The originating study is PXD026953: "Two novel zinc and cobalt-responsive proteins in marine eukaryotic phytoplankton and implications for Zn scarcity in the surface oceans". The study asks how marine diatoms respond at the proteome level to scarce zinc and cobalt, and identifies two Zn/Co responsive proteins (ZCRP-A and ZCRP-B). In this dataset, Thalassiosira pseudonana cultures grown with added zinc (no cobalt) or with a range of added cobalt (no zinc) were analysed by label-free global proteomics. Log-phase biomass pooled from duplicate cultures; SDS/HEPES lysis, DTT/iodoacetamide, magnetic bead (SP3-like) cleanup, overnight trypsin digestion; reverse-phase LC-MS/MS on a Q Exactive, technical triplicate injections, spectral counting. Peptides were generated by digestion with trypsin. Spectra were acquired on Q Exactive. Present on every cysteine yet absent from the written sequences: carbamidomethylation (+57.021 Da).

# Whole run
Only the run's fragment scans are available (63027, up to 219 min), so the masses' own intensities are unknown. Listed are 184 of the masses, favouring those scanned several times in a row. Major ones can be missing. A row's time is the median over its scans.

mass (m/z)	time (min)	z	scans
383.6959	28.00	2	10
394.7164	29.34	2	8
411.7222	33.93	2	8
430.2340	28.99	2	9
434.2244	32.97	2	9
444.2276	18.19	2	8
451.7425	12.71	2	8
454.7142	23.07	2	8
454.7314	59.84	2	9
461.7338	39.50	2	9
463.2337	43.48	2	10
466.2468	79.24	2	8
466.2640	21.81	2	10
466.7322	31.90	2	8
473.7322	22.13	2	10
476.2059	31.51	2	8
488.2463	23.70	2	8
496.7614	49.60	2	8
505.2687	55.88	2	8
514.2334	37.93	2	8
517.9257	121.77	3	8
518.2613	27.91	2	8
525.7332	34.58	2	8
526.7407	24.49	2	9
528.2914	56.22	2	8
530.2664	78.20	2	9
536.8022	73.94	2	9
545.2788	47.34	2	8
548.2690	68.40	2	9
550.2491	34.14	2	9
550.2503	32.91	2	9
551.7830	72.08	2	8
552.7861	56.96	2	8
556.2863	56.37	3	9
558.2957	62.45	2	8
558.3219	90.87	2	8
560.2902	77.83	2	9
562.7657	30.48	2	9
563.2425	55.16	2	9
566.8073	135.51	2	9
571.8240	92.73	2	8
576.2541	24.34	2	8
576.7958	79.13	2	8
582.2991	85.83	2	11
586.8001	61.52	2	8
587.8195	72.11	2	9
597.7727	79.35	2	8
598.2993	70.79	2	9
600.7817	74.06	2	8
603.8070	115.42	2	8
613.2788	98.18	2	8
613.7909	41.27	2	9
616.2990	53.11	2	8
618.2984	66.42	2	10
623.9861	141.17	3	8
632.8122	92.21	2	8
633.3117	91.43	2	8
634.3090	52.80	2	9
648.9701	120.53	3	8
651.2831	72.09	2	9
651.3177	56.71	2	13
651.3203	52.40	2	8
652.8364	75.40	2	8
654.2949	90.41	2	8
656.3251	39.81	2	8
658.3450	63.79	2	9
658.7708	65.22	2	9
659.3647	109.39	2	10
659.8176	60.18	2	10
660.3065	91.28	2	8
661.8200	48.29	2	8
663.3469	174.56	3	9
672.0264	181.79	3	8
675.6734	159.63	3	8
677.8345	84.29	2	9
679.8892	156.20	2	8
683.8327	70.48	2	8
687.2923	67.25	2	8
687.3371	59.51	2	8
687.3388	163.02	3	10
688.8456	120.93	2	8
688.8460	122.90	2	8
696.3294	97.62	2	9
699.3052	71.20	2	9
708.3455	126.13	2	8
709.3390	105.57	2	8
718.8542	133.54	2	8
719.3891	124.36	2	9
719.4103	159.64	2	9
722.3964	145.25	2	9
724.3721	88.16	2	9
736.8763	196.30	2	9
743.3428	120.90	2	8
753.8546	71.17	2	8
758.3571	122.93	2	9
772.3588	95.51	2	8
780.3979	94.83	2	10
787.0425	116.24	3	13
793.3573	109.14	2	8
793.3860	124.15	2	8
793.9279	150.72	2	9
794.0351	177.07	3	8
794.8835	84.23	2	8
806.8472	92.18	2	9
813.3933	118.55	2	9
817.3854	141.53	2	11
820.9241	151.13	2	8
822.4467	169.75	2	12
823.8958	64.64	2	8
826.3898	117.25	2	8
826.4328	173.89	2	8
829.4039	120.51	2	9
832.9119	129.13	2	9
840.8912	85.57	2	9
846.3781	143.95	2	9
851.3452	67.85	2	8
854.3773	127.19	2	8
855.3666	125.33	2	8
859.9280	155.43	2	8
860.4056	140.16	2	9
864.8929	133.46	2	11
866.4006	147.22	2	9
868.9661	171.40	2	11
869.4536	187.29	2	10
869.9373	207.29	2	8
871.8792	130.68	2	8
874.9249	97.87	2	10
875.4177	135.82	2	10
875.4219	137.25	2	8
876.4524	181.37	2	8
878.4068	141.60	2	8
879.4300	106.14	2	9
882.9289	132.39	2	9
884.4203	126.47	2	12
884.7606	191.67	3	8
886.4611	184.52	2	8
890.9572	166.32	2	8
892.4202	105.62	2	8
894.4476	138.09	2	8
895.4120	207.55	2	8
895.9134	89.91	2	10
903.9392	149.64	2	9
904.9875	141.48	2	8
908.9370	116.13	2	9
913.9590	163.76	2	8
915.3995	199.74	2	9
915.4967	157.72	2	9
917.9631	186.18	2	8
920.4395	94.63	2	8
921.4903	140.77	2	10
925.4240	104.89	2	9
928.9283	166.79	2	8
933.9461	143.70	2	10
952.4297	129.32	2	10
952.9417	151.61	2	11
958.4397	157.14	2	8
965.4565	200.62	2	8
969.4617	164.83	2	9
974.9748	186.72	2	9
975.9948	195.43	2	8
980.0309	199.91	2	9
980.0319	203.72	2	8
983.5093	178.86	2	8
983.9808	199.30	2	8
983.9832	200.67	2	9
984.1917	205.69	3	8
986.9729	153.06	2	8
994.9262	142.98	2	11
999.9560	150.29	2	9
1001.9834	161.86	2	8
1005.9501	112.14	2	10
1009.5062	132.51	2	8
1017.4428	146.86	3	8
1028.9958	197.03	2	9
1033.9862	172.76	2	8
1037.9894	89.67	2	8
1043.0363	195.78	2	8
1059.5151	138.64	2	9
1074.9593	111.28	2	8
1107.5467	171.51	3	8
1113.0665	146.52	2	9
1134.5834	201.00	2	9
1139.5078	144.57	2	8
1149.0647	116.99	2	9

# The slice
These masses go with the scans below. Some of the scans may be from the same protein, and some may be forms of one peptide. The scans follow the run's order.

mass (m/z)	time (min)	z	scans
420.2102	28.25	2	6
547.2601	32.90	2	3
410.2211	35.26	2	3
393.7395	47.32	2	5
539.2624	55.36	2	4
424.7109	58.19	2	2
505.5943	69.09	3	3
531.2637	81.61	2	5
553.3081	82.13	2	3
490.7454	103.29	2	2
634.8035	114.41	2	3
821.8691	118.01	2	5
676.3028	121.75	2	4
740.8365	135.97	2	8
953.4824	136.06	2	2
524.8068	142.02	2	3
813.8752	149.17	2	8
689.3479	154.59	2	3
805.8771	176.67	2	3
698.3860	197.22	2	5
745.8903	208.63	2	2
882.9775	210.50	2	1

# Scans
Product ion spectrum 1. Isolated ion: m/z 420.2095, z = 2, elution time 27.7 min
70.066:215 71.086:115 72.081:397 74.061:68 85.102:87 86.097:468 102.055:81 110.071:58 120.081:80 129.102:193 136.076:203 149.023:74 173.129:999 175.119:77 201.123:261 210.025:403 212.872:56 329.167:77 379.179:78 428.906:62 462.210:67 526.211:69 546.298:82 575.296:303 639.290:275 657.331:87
Identified fragments: 175.119: y1, 379.179: y3, 526.211: y4, 639.290: y5, 201.123: b2, 462.210: y4-CH4SO, 575.296: y5-CH4SO, 74.061: a1, 173.129: a2, 72.081: imm(V), 86.097: imm(L/I)
Top hit: TVIM[Oxidation]M[Oxidation]GR (confidence 99%)
Source protein: Translation factor tu domain 2 (THAPSDRAFT_269148, B8C469, Thalassiosira pseudonana)

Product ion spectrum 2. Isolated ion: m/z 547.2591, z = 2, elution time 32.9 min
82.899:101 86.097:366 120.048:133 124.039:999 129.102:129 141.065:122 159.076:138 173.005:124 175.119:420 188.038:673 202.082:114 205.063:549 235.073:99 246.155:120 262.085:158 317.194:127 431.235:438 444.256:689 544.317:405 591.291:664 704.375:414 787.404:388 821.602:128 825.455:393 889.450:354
Identified fragments: 175.119: y1, 246.155: y2, 444.256: y4, 591.291: y5, 704.375: y6, 889.450: y8, 205.063: b2, 262.085: b3, 825.455: y8-CH4SO, 141.065: b2-CH4SO, 86.097: imm(L/I)
Top hit: GM[Oxidation]GQIM[Oxidation]PTAR (confidence 99%)
Source protein: Translation factor tu domain 2 (THAPSDRAFT_269148, B8C469, Thalassiosira pseudonana)
Probably co-isolated: ASM[Oxidation]NEINAAR [z=2] - 159.076: b2, 317.194: y3, 431.235: y4, 544.317: y5, 787.404: y7

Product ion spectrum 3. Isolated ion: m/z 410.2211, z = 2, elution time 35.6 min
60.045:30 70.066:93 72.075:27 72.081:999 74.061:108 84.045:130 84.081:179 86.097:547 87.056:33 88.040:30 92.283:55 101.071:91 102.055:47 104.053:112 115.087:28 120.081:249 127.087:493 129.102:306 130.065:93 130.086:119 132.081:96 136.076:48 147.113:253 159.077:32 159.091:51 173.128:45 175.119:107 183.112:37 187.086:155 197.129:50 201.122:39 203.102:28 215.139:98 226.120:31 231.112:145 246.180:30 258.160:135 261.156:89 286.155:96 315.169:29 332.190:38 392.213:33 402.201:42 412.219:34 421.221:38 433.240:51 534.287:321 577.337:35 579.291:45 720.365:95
Identified fragments: 147.113: y1, 261.156: y2, 332.190: y3, 433.240: y4, 534.287: y5, 720.365: y6, 286.155: b2, 129.102: y1-H2O, 130.086: y1-NH3, 315.169: y3-NH3, 258.160: a2, 72.081: imm(V), 74.061: imm(T), 84.081: imm(K-NH3), 87.056: imm(N), 159.091: imm(W)
Top hit: VWTTANK (confidence 99%)
Source protein: Translation factor tu domain 2 (THAPSDRAFT_269148, B8C469, Thalassiosira pseudonana)

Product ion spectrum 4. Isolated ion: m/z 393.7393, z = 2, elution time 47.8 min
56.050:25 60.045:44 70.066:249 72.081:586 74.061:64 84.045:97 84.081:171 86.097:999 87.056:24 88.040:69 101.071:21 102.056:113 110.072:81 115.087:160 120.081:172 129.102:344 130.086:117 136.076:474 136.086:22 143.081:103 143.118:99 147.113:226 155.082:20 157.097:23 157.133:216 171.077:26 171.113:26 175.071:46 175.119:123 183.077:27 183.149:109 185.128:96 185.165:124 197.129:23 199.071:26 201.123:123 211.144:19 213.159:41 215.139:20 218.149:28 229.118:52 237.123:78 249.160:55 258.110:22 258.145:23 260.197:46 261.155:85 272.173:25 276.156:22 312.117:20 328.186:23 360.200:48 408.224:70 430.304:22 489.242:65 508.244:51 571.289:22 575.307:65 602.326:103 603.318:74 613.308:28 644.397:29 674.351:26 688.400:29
Identified fragments: 147.113: y1, 218.149: y2, 430.304: y4, 644.397: y6, 143.081: b2, 258.110: b3, 129.102: y1-H2O, 130.086: y1-NH3, 201.123: y2-NH3, 115.087: a2, 328.186: int. DVL, 72.081: imm(V), 84.081: imm(K-NH3), 86.097: imm(L/I), 88.040: imm(D)
Top hit: AADVLVAK (confidence 98%)
Source protein: ribose-phosphate diphosphokinase (PRS1, B8BTT5, Thalassiosira pseudonana)

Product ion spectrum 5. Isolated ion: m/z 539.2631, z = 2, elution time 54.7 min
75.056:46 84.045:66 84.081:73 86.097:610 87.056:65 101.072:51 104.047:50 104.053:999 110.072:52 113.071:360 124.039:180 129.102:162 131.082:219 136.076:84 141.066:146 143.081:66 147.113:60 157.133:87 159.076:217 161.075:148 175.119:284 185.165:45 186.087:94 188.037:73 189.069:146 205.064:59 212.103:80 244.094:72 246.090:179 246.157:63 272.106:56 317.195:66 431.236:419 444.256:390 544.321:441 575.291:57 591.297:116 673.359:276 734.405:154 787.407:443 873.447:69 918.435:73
Identified fragments: 175.119: y1, 246.157: y2, 317.195: y3, 431.236: y4, 544.321: y5, 673.359: y6, 787.407: y7, 159.076: b2, 141.066: b2-H2O, 272.106: b3-H2O, 131.082: a2, 143.081: int. AA, 186.087: int. NA, 244.094: int. NE, 246.090: int. MN, 84.045: imm(E-H2O), 86.097: imm(L/I), 87.056: imm(N), 104.053: imm(M)
Top hit: ASMNEINAAR at M+1 (confidence 90%) / GMGQIM[Oxidation]PTAR (confidence 5%)
Source protein: Band 7 domain-containing protein (THAPSDRAFT_40630, B8C1Y2, Thalassiosira pseudonana)

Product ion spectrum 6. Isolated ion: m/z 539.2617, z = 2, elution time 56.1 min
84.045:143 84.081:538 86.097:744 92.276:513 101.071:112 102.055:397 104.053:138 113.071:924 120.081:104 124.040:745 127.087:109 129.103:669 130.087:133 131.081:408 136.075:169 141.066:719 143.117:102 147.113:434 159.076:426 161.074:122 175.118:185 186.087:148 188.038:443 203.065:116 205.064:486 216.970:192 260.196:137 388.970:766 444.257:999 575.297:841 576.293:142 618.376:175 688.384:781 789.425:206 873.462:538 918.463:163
Relative to scan 2, the neutral mass is about 15.99 Da lighter. Recurring here: that scan's b2, y1 and y4. Moved by the same mass: scan 2's y5 to 575.297, y6 to 688.384, y8 to 873.462.
Identified fragments: 175.118: y1, 444.257: y4, 575.297: y5, 688.384: y6, 873.462: y8, 205.064: b2, 141.066: b2-CH4SO, 84.045: imm(Q-NH3), 86.097: imm(L/I), 101.071: imm(Q), 104.053: imm(M)
Top hit: GM[Oxidation]GQIMPTAR (confidence 99%)
Source protein: Translation factor tu domain 2 (THAPSDRAFT_269148, B8C469, Thalassiosira pseudonana)

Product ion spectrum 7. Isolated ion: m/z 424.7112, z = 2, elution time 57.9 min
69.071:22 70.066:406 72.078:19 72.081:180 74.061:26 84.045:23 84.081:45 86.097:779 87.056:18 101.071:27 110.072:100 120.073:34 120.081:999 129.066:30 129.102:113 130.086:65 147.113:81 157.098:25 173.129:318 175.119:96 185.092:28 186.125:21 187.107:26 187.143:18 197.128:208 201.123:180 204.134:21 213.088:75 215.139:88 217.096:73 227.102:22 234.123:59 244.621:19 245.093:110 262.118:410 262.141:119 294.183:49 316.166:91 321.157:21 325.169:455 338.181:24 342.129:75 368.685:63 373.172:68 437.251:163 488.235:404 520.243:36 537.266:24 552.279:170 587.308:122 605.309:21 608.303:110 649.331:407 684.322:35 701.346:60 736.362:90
Identified fragments: 147.113: y1, 262.141: y2, 488.235: y4, 244.621: y4 2+, 587.308: y5, 701.346: y6, 262.118: b2, 129.102: y1-H2O, 130.086: y1-NH3, 373.172: y3-H2O, 684.322: y6-NH3, 245.093: b2-NH3, 234.123: a2, 197.128: int. VP, 227.102: int. PE, 342.129: int. PED, 70.066: imm(P), 72.081: imm(V), 84.045: imm(E-H2O), 84.081: imm(K-NH3), 87.056: imm(N), 120.081: imm(F)
Top hit: FNVPEDK (confidence 99%)
Source protein: Translation factor tu domain 2 (THAPSDRAFT_269148, B8C469, Thalassiosira pseudonana)

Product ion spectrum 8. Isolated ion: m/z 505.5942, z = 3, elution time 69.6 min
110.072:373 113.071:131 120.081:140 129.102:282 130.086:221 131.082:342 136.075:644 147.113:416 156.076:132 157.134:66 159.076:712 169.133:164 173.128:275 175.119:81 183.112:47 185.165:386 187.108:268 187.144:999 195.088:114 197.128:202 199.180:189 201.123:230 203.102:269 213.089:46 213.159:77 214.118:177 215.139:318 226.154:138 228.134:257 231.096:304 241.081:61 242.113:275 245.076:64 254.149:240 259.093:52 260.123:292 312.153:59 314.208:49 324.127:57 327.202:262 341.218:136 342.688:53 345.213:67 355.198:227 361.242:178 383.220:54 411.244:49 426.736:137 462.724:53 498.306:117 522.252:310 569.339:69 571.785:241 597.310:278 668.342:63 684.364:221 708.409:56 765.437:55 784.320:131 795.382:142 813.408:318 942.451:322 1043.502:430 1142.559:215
Identified fragments: 147.113: y1, 361.242: y3, 498.306: y4, 569.339: y5, 684.364: y6, 342.688: y6 2+, 813.408: y7, 942.451: y8, 1043.502: y9, 522.252: y9 2+, 1142.559: y10, 571.785: y10 2+, 159.076: b2, 260.123: b3, 129.102: y1-H2O, 130.086: y1-NH3, 462.724: y8-H2O 2+, 242.113: b3-H2O, 355.198: b4-H2O, 131.082: a2, 173.128: int. VT-CO, 183.112: int. VT-H2O, 185.165: int. IV-CO, 187.144: int. TI-CO, 197.128: int. TI-H2O, 201.123: int. VT, 203.102: int. TE-CO, 213.159: int. IV, 215.139: int. TI, 231.096: int. TE, 241.081: int. EE-H2O, 245.076: int. ED, 259.093: int. EE, 314.208: int. TIV, 324.127: int. DAH, 110.072: imm(H)
Top hit: TGTIVTEEDAHTIK (confidence 99%)
Source protein: Translation factor tu domain 2 (THAPSDRAFT_269148, B8C469, Thalassiosira pseudonana)

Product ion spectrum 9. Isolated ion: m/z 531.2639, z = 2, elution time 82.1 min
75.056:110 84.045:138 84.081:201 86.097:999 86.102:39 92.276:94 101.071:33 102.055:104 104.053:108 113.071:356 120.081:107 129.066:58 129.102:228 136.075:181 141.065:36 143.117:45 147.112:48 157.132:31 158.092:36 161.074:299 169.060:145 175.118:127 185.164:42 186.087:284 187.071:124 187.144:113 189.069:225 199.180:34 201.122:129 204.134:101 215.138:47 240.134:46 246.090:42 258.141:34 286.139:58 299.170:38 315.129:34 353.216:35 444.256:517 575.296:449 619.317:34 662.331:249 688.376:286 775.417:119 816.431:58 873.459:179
Compared with scan 6, this peptide measures about 16.00 Da lighter. The peaks in common include scan 6's y1, y4, y5, y6 and y8. Shifted by that mass: scan 6's b2 to 189.069.
Identified fragments: 175.118: y1, 444.256: y4, 575.296: y5, 688.376: y6, 816.431: y7, 873.459: y8, 189.069: b2, 246.090: b3, 158.092: y1-NH3, 161.074: a2, 186.087: int. GQ, 299.170: int. GQI, 84.045: imm(Q-NH3), 86.097: imm(L/I), 101.071: imm(Q), 104.053: imm(M)
Top hit: GMGQIMPTAR (confidence 99%)
Source protein: Translation factor tu domain 2 (THAPSDRAFT_269148, B8C469, Thalassiosira pseudonana)

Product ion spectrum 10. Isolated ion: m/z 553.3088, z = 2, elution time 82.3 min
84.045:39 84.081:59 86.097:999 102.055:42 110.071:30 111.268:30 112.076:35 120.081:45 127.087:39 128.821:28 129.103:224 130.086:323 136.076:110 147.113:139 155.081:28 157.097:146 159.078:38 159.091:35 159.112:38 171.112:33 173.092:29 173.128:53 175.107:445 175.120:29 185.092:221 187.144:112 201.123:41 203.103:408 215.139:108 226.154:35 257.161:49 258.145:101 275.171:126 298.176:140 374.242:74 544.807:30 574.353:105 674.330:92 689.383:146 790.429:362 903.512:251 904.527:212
Identified fragments: 147.113: y1, 275.171: y2, 374.242: y3, 574.353: y5, 689.383: y6, 790.429: y7, 903.512: y8, 203.103: b2, 129.103: y1-H2O, 130.086: y1-NH3, 257.161: y2-H2O, 258.145: y2-NH3, 185.092: b2-H2O, 298.176: b3-H2O, 175.107: a2, 173.128: int. SL-CO, 187.144: int. TL-CO, 201.123: int. SL, 215.139: int. TL, 84.045: imm(Q-NH3), 84.081: imm(K-NH3), 86.097: imm(L/I)
Top hit: TTLTDSLVQK (confidence 99%)
Source protein: Translation factor tu domain 2 (THAPSDRAFT_269148, B8C469, Thalassiosira pseudonana)

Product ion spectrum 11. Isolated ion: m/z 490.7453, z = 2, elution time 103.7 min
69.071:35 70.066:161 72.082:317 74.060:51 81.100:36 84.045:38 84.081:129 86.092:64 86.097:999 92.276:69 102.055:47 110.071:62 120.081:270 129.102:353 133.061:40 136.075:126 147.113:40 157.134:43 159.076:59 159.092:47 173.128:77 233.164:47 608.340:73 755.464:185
Identified fragments: -
Top hit: unidentified

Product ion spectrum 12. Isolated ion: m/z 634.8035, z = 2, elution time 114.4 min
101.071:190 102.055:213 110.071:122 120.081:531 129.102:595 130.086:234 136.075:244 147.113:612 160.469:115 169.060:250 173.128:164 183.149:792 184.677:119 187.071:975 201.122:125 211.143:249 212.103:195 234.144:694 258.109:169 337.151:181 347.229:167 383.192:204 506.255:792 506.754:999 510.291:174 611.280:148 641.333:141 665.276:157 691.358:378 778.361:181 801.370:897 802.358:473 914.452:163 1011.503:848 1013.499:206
Identified fragments: 147.113: y1, 234.144: y2, 347.229: y3, 510.291: y4, 641.333: y5, 801.370: y6, 914.452: y7, 1011.503: y8, 506.255: y8 2+, 187.071: b2, 258.109: b3, 129.102: y1-H2O, 130.086: y1-NH3, 169.060: b2-H2O, 337.151: b4-H2O, 102.055: a1, 173.128: int. IS-CO, 183.149: int. PL-CO, 201.122: int. IS, 211.143: int. PL, 665.276: int. PLCMY, 778.361: int. PLCMYI, 136.075: imm(Y), 506.754: y8 2+ iso1
Top hit: EGAPLCMYISK (confidence 99%)
Source protein: Translation factor tu domain 2 (THAPSDRAFT_269148, B8C469, Thalassiosira pseudonana)

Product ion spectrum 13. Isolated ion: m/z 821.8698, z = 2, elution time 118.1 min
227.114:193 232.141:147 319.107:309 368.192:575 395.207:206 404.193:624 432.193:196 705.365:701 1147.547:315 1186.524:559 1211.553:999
Identified fragments: 232.141: y2, 395.207: y3, 705.365: y6, 1211.553: y10, 319.107: b4, 432.193: b5, 368.192: b5-CH4SO
Top hit: GGGM[Oxidation]LPFM[Oxidation]DPNVYGR (confidence 90%)
Source protein: Uncharacterized protein (THAPSDRAFT_22483, B8C0M3, Thalassiosira pseudonana)

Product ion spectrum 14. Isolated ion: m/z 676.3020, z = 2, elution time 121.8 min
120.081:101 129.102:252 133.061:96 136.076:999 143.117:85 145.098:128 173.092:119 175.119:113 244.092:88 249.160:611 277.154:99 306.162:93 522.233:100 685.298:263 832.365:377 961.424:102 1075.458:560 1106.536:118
Identified fragments: 175.119: y1, 306.162: y2, 522.233: y4, 685.298: y5, 832.365: y6, 1075.458: y8, 277.154: b2, 249.160: a2, 244.092: int. DQ, 120.081: imm(F), 136.076: imm(Y)
Top hit: LYDQFYSEMR (confidence 99%)
Source protein: Uncharacterized protein (THAPSDRAFT_22483, B8C0M3, Thalassiosira pseudonana)

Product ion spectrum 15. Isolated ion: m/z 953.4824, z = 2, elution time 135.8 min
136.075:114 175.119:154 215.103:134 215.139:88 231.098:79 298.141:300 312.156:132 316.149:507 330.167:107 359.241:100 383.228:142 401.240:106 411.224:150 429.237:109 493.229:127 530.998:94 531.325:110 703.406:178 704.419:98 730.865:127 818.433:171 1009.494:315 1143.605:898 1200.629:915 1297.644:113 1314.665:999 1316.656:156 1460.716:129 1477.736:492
Identified fragments: 175.119: y1, 359.241: y3, 531.325: y5, 703.406: y7, 818.433: y8, 1143.605: y11, 1200.629: y12, 1314.665: y13, 1477.736: y14, 215.103: b2, 316.149: b3, 429.237: b4, 1297.644: y13-NH3, 1460.716: y14-NH3, 730.865: y14-NH3 2+, 298.141: b3-H2O, 411.224: b4-H2O, 401.240: a4, 215.139: int. TL, 312.156: int. DTL-H2O, 330.167: int. DTL, 493.229: int. DTLY, 136.075: imm(Y)
Top hit: VDTLYNGPLDDATATAIR (confidence 99%)
Source protein: Translation factor tu domain 2 (THAPSDRAFT_269148, B8C469, Thalassiosira pseudonana)

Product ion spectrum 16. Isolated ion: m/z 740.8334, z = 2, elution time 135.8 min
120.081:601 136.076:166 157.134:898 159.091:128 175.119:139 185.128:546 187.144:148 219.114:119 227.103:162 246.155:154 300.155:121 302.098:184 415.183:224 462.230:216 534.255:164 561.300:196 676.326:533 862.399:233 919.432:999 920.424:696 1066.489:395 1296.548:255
Identified fragments: 175.119: y1, 246.155: y2, 462.230: y4, 561.300: y5, 676.326: y6, 862.399: y7, 919.432: y8, 1066.489: y9, 1296.548: y11, 185.128: b2, 300.155: b3, 415.183: b4, 157.134: a2, 302.098: int. ADD, 120.081: imm(F), 159.091: imm(W)
Top hit: LADDFGWDVSEAR (confidence 90%)
Source protein: Translation factor tu domain 2 (THAPSDRAFT_269148, B8C469, Thalassiosira pseudonana)

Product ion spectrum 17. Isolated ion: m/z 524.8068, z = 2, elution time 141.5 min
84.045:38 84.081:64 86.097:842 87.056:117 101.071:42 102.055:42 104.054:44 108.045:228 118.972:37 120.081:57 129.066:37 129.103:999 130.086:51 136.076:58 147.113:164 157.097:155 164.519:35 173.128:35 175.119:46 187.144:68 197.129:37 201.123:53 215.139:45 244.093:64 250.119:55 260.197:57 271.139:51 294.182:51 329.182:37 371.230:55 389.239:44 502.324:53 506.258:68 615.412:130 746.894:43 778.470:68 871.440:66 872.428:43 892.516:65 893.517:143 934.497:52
Identified fragments: 147.113: y1, 260.197: y2, 389.239: y3, 502.324: y4, 615.412: y5, 778.470: y6, 892.516: y7, 157.097: b2, 271.139: b3, 130.086: y1-NH3, 371.230: y3-H2O, 129.103: a2, 84.045: imm(E-H2O), 84.081: imm(K-NH3), 86.097: imm(L/I), 87.056: imm(N), 102.055: imm(E), 136.076: imm(Y)
Top hit: GVNYLLEIK (confidence 99%)
Source protein: Translation factor tu domain 2 (THAPSDRAFT_269148, B8C469, Thalassiosira pseudonana)

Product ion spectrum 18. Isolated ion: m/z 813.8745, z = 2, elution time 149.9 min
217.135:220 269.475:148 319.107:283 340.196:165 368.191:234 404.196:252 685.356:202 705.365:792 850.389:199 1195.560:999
Relative to scan 13, this peptide measures about 15.99 Da lighter. Recurring here: that scan's b4 and y6. Shifted by that mass: that scan's y10 to 1195.560.
Identified fragments: 705.365: y6, 1195.560: y10, 319.107: b4, 368.191: b5-CH4SO
Top hit: GGGM[Oxidation]LPFMDPNVYGR (confidence 60%)
Source protein: Uncharacterized protein (THAPSDRAFT_22483, B8C0M3, Thalassiosira pseudonana), if the peptide is right

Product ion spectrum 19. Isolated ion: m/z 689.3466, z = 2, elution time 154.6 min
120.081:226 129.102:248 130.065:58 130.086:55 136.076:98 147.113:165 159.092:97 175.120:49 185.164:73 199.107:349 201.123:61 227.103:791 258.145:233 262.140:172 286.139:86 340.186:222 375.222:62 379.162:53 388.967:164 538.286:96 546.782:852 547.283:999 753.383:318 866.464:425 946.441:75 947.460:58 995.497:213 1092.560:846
Identified fragments: 147.113: y1, 262.140: y2, 375.222: y3, 538.286: y4, 753.383: y6, 866.464: y7, 995.497: y8, 1092.560: y9, 546.782: y9 2+, 286.139: b3, 129.102: y1-H2O, 130.086: y1-NH3, 258.145: a3, 199.107: int. PE-CO, 201.123: int. IS, 227.103: int. PE, 340.186: int. IPE, 379.162: int. SQY, 136.076: imm(Y), 547.283: y9 2+ iso1
Top hit: DGIPEISQYLDK (confidence 99%)
Source protein: Translation factor tu domain 2 (THAPSDRAFT_269148, B8C469, Thalassiosira pseudonana)

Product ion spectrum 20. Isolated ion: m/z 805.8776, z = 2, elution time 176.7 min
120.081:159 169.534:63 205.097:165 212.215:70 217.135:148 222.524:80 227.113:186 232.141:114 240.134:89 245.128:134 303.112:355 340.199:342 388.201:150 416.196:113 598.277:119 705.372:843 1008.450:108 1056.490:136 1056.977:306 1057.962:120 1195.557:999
Identified fragments: 232.141: y2, 705.372: y6, 1195.557: y10, 598.277: y10 2+, 303.112: b4, 416.196: b5, 388.201: a5, 217.135: int. PF-CO, 245.128: int. PF, 120.081: imm(F)
Top hit: GGGMLPFMDPNVYGR (confidence 90%)
Source protein: Uncharacterized protein (THAPSDRAFT_22483, B8C0M3, Thalassiosira pseudonana)

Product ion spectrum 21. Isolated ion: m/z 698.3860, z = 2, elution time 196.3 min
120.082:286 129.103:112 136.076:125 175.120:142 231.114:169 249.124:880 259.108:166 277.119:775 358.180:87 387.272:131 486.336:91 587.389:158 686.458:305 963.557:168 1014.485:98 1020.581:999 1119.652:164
Identified fragments: -
Top hit: none found

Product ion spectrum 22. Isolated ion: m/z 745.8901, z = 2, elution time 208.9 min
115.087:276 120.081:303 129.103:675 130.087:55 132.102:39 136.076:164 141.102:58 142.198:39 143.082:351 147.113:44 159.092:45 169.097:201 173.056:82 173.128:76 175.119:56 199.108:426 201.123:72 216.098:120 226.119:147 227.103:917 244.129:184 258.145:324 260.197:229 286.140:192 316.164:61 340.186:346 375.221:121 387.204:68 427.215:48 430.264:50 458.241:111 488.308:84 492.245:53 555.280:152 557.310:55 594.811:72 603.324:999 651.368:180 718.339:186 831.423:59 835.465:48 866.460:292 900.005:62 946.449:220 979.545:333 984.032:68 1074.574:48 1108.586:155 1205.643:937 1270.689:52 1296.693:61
Relative to scan 19, the neutral mass is about 113.09 Da heavier. Recurring here: that scan's b3. Shifted by that mass: scan 19's y1 to 260.197 (y2 here), y2 to 375.221 (y3 here), y3 to 488.308 (y4 here), y4 to 651.368 (y5 here), y6 to 866.460 (y7 here).
Identified fragments: 132.102: y1, 260.197: y2, 375.221: y3, 488.308: y4, 651.368: y5, 866.460: y7, 979.545: y8, 1108.586: y9, 1205.643: y10, 603.324: y10 2+, 173.056: b2, 286.140: b3, 594.811: y10-NH3 2+, 258.145: a3, 173.128: int. IS-CO, 199.108: int. PE-CO, 201.123: int. IS, 216.098: int. SQ, 227.103: int. PE, 244.129: int. DK, 340.186: int. IPE, 427.215: int. PEIS, 492.245: int. ISQY, 555.280: int. PEISQ, 718.339: int. PEISQY, 136.076: imm(Y)
Top hit: DGIPEISQYLDKL (confidence 99%)
Source protein: Translation factor tu domain 2 (THAPSDRAFT_269148, B8C469, Thalassiosira pseudonana)

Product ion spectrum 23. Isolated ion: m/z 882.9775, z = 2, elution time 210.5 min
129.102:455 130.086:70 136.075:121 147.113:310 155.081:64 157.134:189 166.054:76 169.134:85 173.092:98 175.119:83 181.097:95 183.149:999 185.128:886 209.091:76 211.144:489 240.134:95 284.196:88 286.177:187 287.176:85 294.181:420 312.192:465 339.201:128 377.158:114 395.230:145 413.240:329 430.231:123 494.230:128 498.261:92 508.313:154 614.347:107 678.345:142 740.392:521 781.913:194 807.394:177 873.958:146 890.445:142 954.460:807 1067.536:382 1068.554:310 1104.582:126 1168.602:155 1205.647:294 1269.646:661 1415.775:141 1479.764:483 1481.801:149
Identified fragments: 147.113: y1, 494.230: y4, 678.345: y6, 807.394: y7, 954.460: y8, 1067.536: y9, 1168.602: y10, 1269.646: y11, 1479.764: y13, 740.392: y13 2+, 185.128: b2, 286.177: b3, 129.102: y1-H2O, 130.086: y1-NH3, 430.231: y4-CH4SO, 614.347: y6-CH4SO, 1205.647: y11-CH4SO, 1415.775: y13-CH4SO, 781.913: y14-H2O 2+, 157.134: a2, 873.958: prec-H2O 2+, 155.081: int. AT-H2O, 173.092: int. AT, 183.149: int. PI-CO, 211.144: int. PI, 294.181: int. TPI-H2O, 312.192: int. TPI, 413.240: int. TPIT
Top hit: IATPITTLFEAIM[Oxidation]AEK (confidence 99%)
Source protein: Translation factor tu domain 2 (THAPSDRAFT_269148, B8C469, Thalassiosira pseudonana)

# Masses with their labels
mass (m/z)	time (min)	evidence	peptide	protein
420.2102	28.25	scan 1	TVIM[Oxidation]M[Oxidation]GR	Translation factor tu domain 2 (B8C469)
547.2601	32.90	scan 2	GM[Oxidation]GQIM[Oxidation]PTAR	Translation factor tu domain 2 (B8C469)
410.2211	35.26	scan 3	VWTTANK	Translation factor tu domain 2 (B8C469)
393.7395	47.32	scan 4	AADVLVAK	PRS1
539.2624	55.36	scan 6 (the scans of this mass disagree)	GM[Oxidation]GQIMPTAR	Translation factor tu domain 2 (B8C469)
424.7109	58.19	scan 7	FNVPEDK	Translation factor tu domain 2 (B8C469)
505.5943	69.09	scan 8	TGTIVTEEDAHTIK	Translation factor tu domain 2 (B8C469)
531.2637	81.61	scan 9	GMGQIMPTAR	Translation factor tu domain 2 (B8C469)
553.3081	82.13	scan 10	TTLTDSLVQK	Translation factor tu domain 2 (B8C469)
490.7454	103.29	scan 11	unknown	-
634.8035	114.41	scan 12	EGAPLCMYISK	Translation factor tu domain 2 (B8C469)
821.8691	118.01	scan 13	GGGM[Oxidation]LPFM[Oxidation]DPNVYGR	Uncharacterized protein (B8C0M3)
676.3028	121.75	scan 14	LYDQFYSEMR	Uncharacterized protein (B8C0M3)
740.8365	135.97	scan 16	LADDFGWDVSEAR	Translation factor tu domain 2 (B8C469)
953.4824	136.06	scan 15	VDTLYNGPLDDATATAIR	Translation factor tu domain 2 (B8C469)
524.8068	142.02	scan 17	GVNYLLEIK	Translation factor tu domain 2 (B8C469)
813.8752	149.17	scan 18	GGGM[Oxidation]LPFMDPNVYGR (uncertain)	Uncharacterized protein (B8C0M3), if the peptide is right
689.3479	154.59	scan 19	DGIPEISQYLDK	Translation factor tu domain 2 (B8C469)
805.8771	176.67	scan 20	GGGMLPFMDPNVYGR	Uncharacterized protein (B8C0M3)
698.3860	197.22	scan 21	unknown	-
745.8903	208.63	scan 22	DGIPEISQYLDKL	Translation factor tu domain 2 (B8C469)
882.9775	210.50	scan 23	IATPITTLFEAIM[Oxidation]AEK	Translation factor tu domain 2 (B8C469)

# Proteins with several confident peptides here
- Scans 1, 2, 3, 6, 7, 8, 9, 10, 12, 15, 16, 17, 19, 22 and 23: 13 peptides of Translation factor tu domain 2 (THAPSDRAFT_269148, B8C469, Thalassiosira pseudonana). These scans cover residues 33-42, 228-234, 251-257, 269-284, 345-362, 368-378, 428-434, 460-473, 613-625, 646-654, 695-704 and 823-835 of its 835 residues.
- Scans 13, 14 and 20: 2 peptides of Uncharacterized protein (THAPSDRAFT_22483, B8C0M3, Thalassiosira pseudonana). These scans cover residues 1194-1218 of its 1373 residues. Scan 18 may belong here too.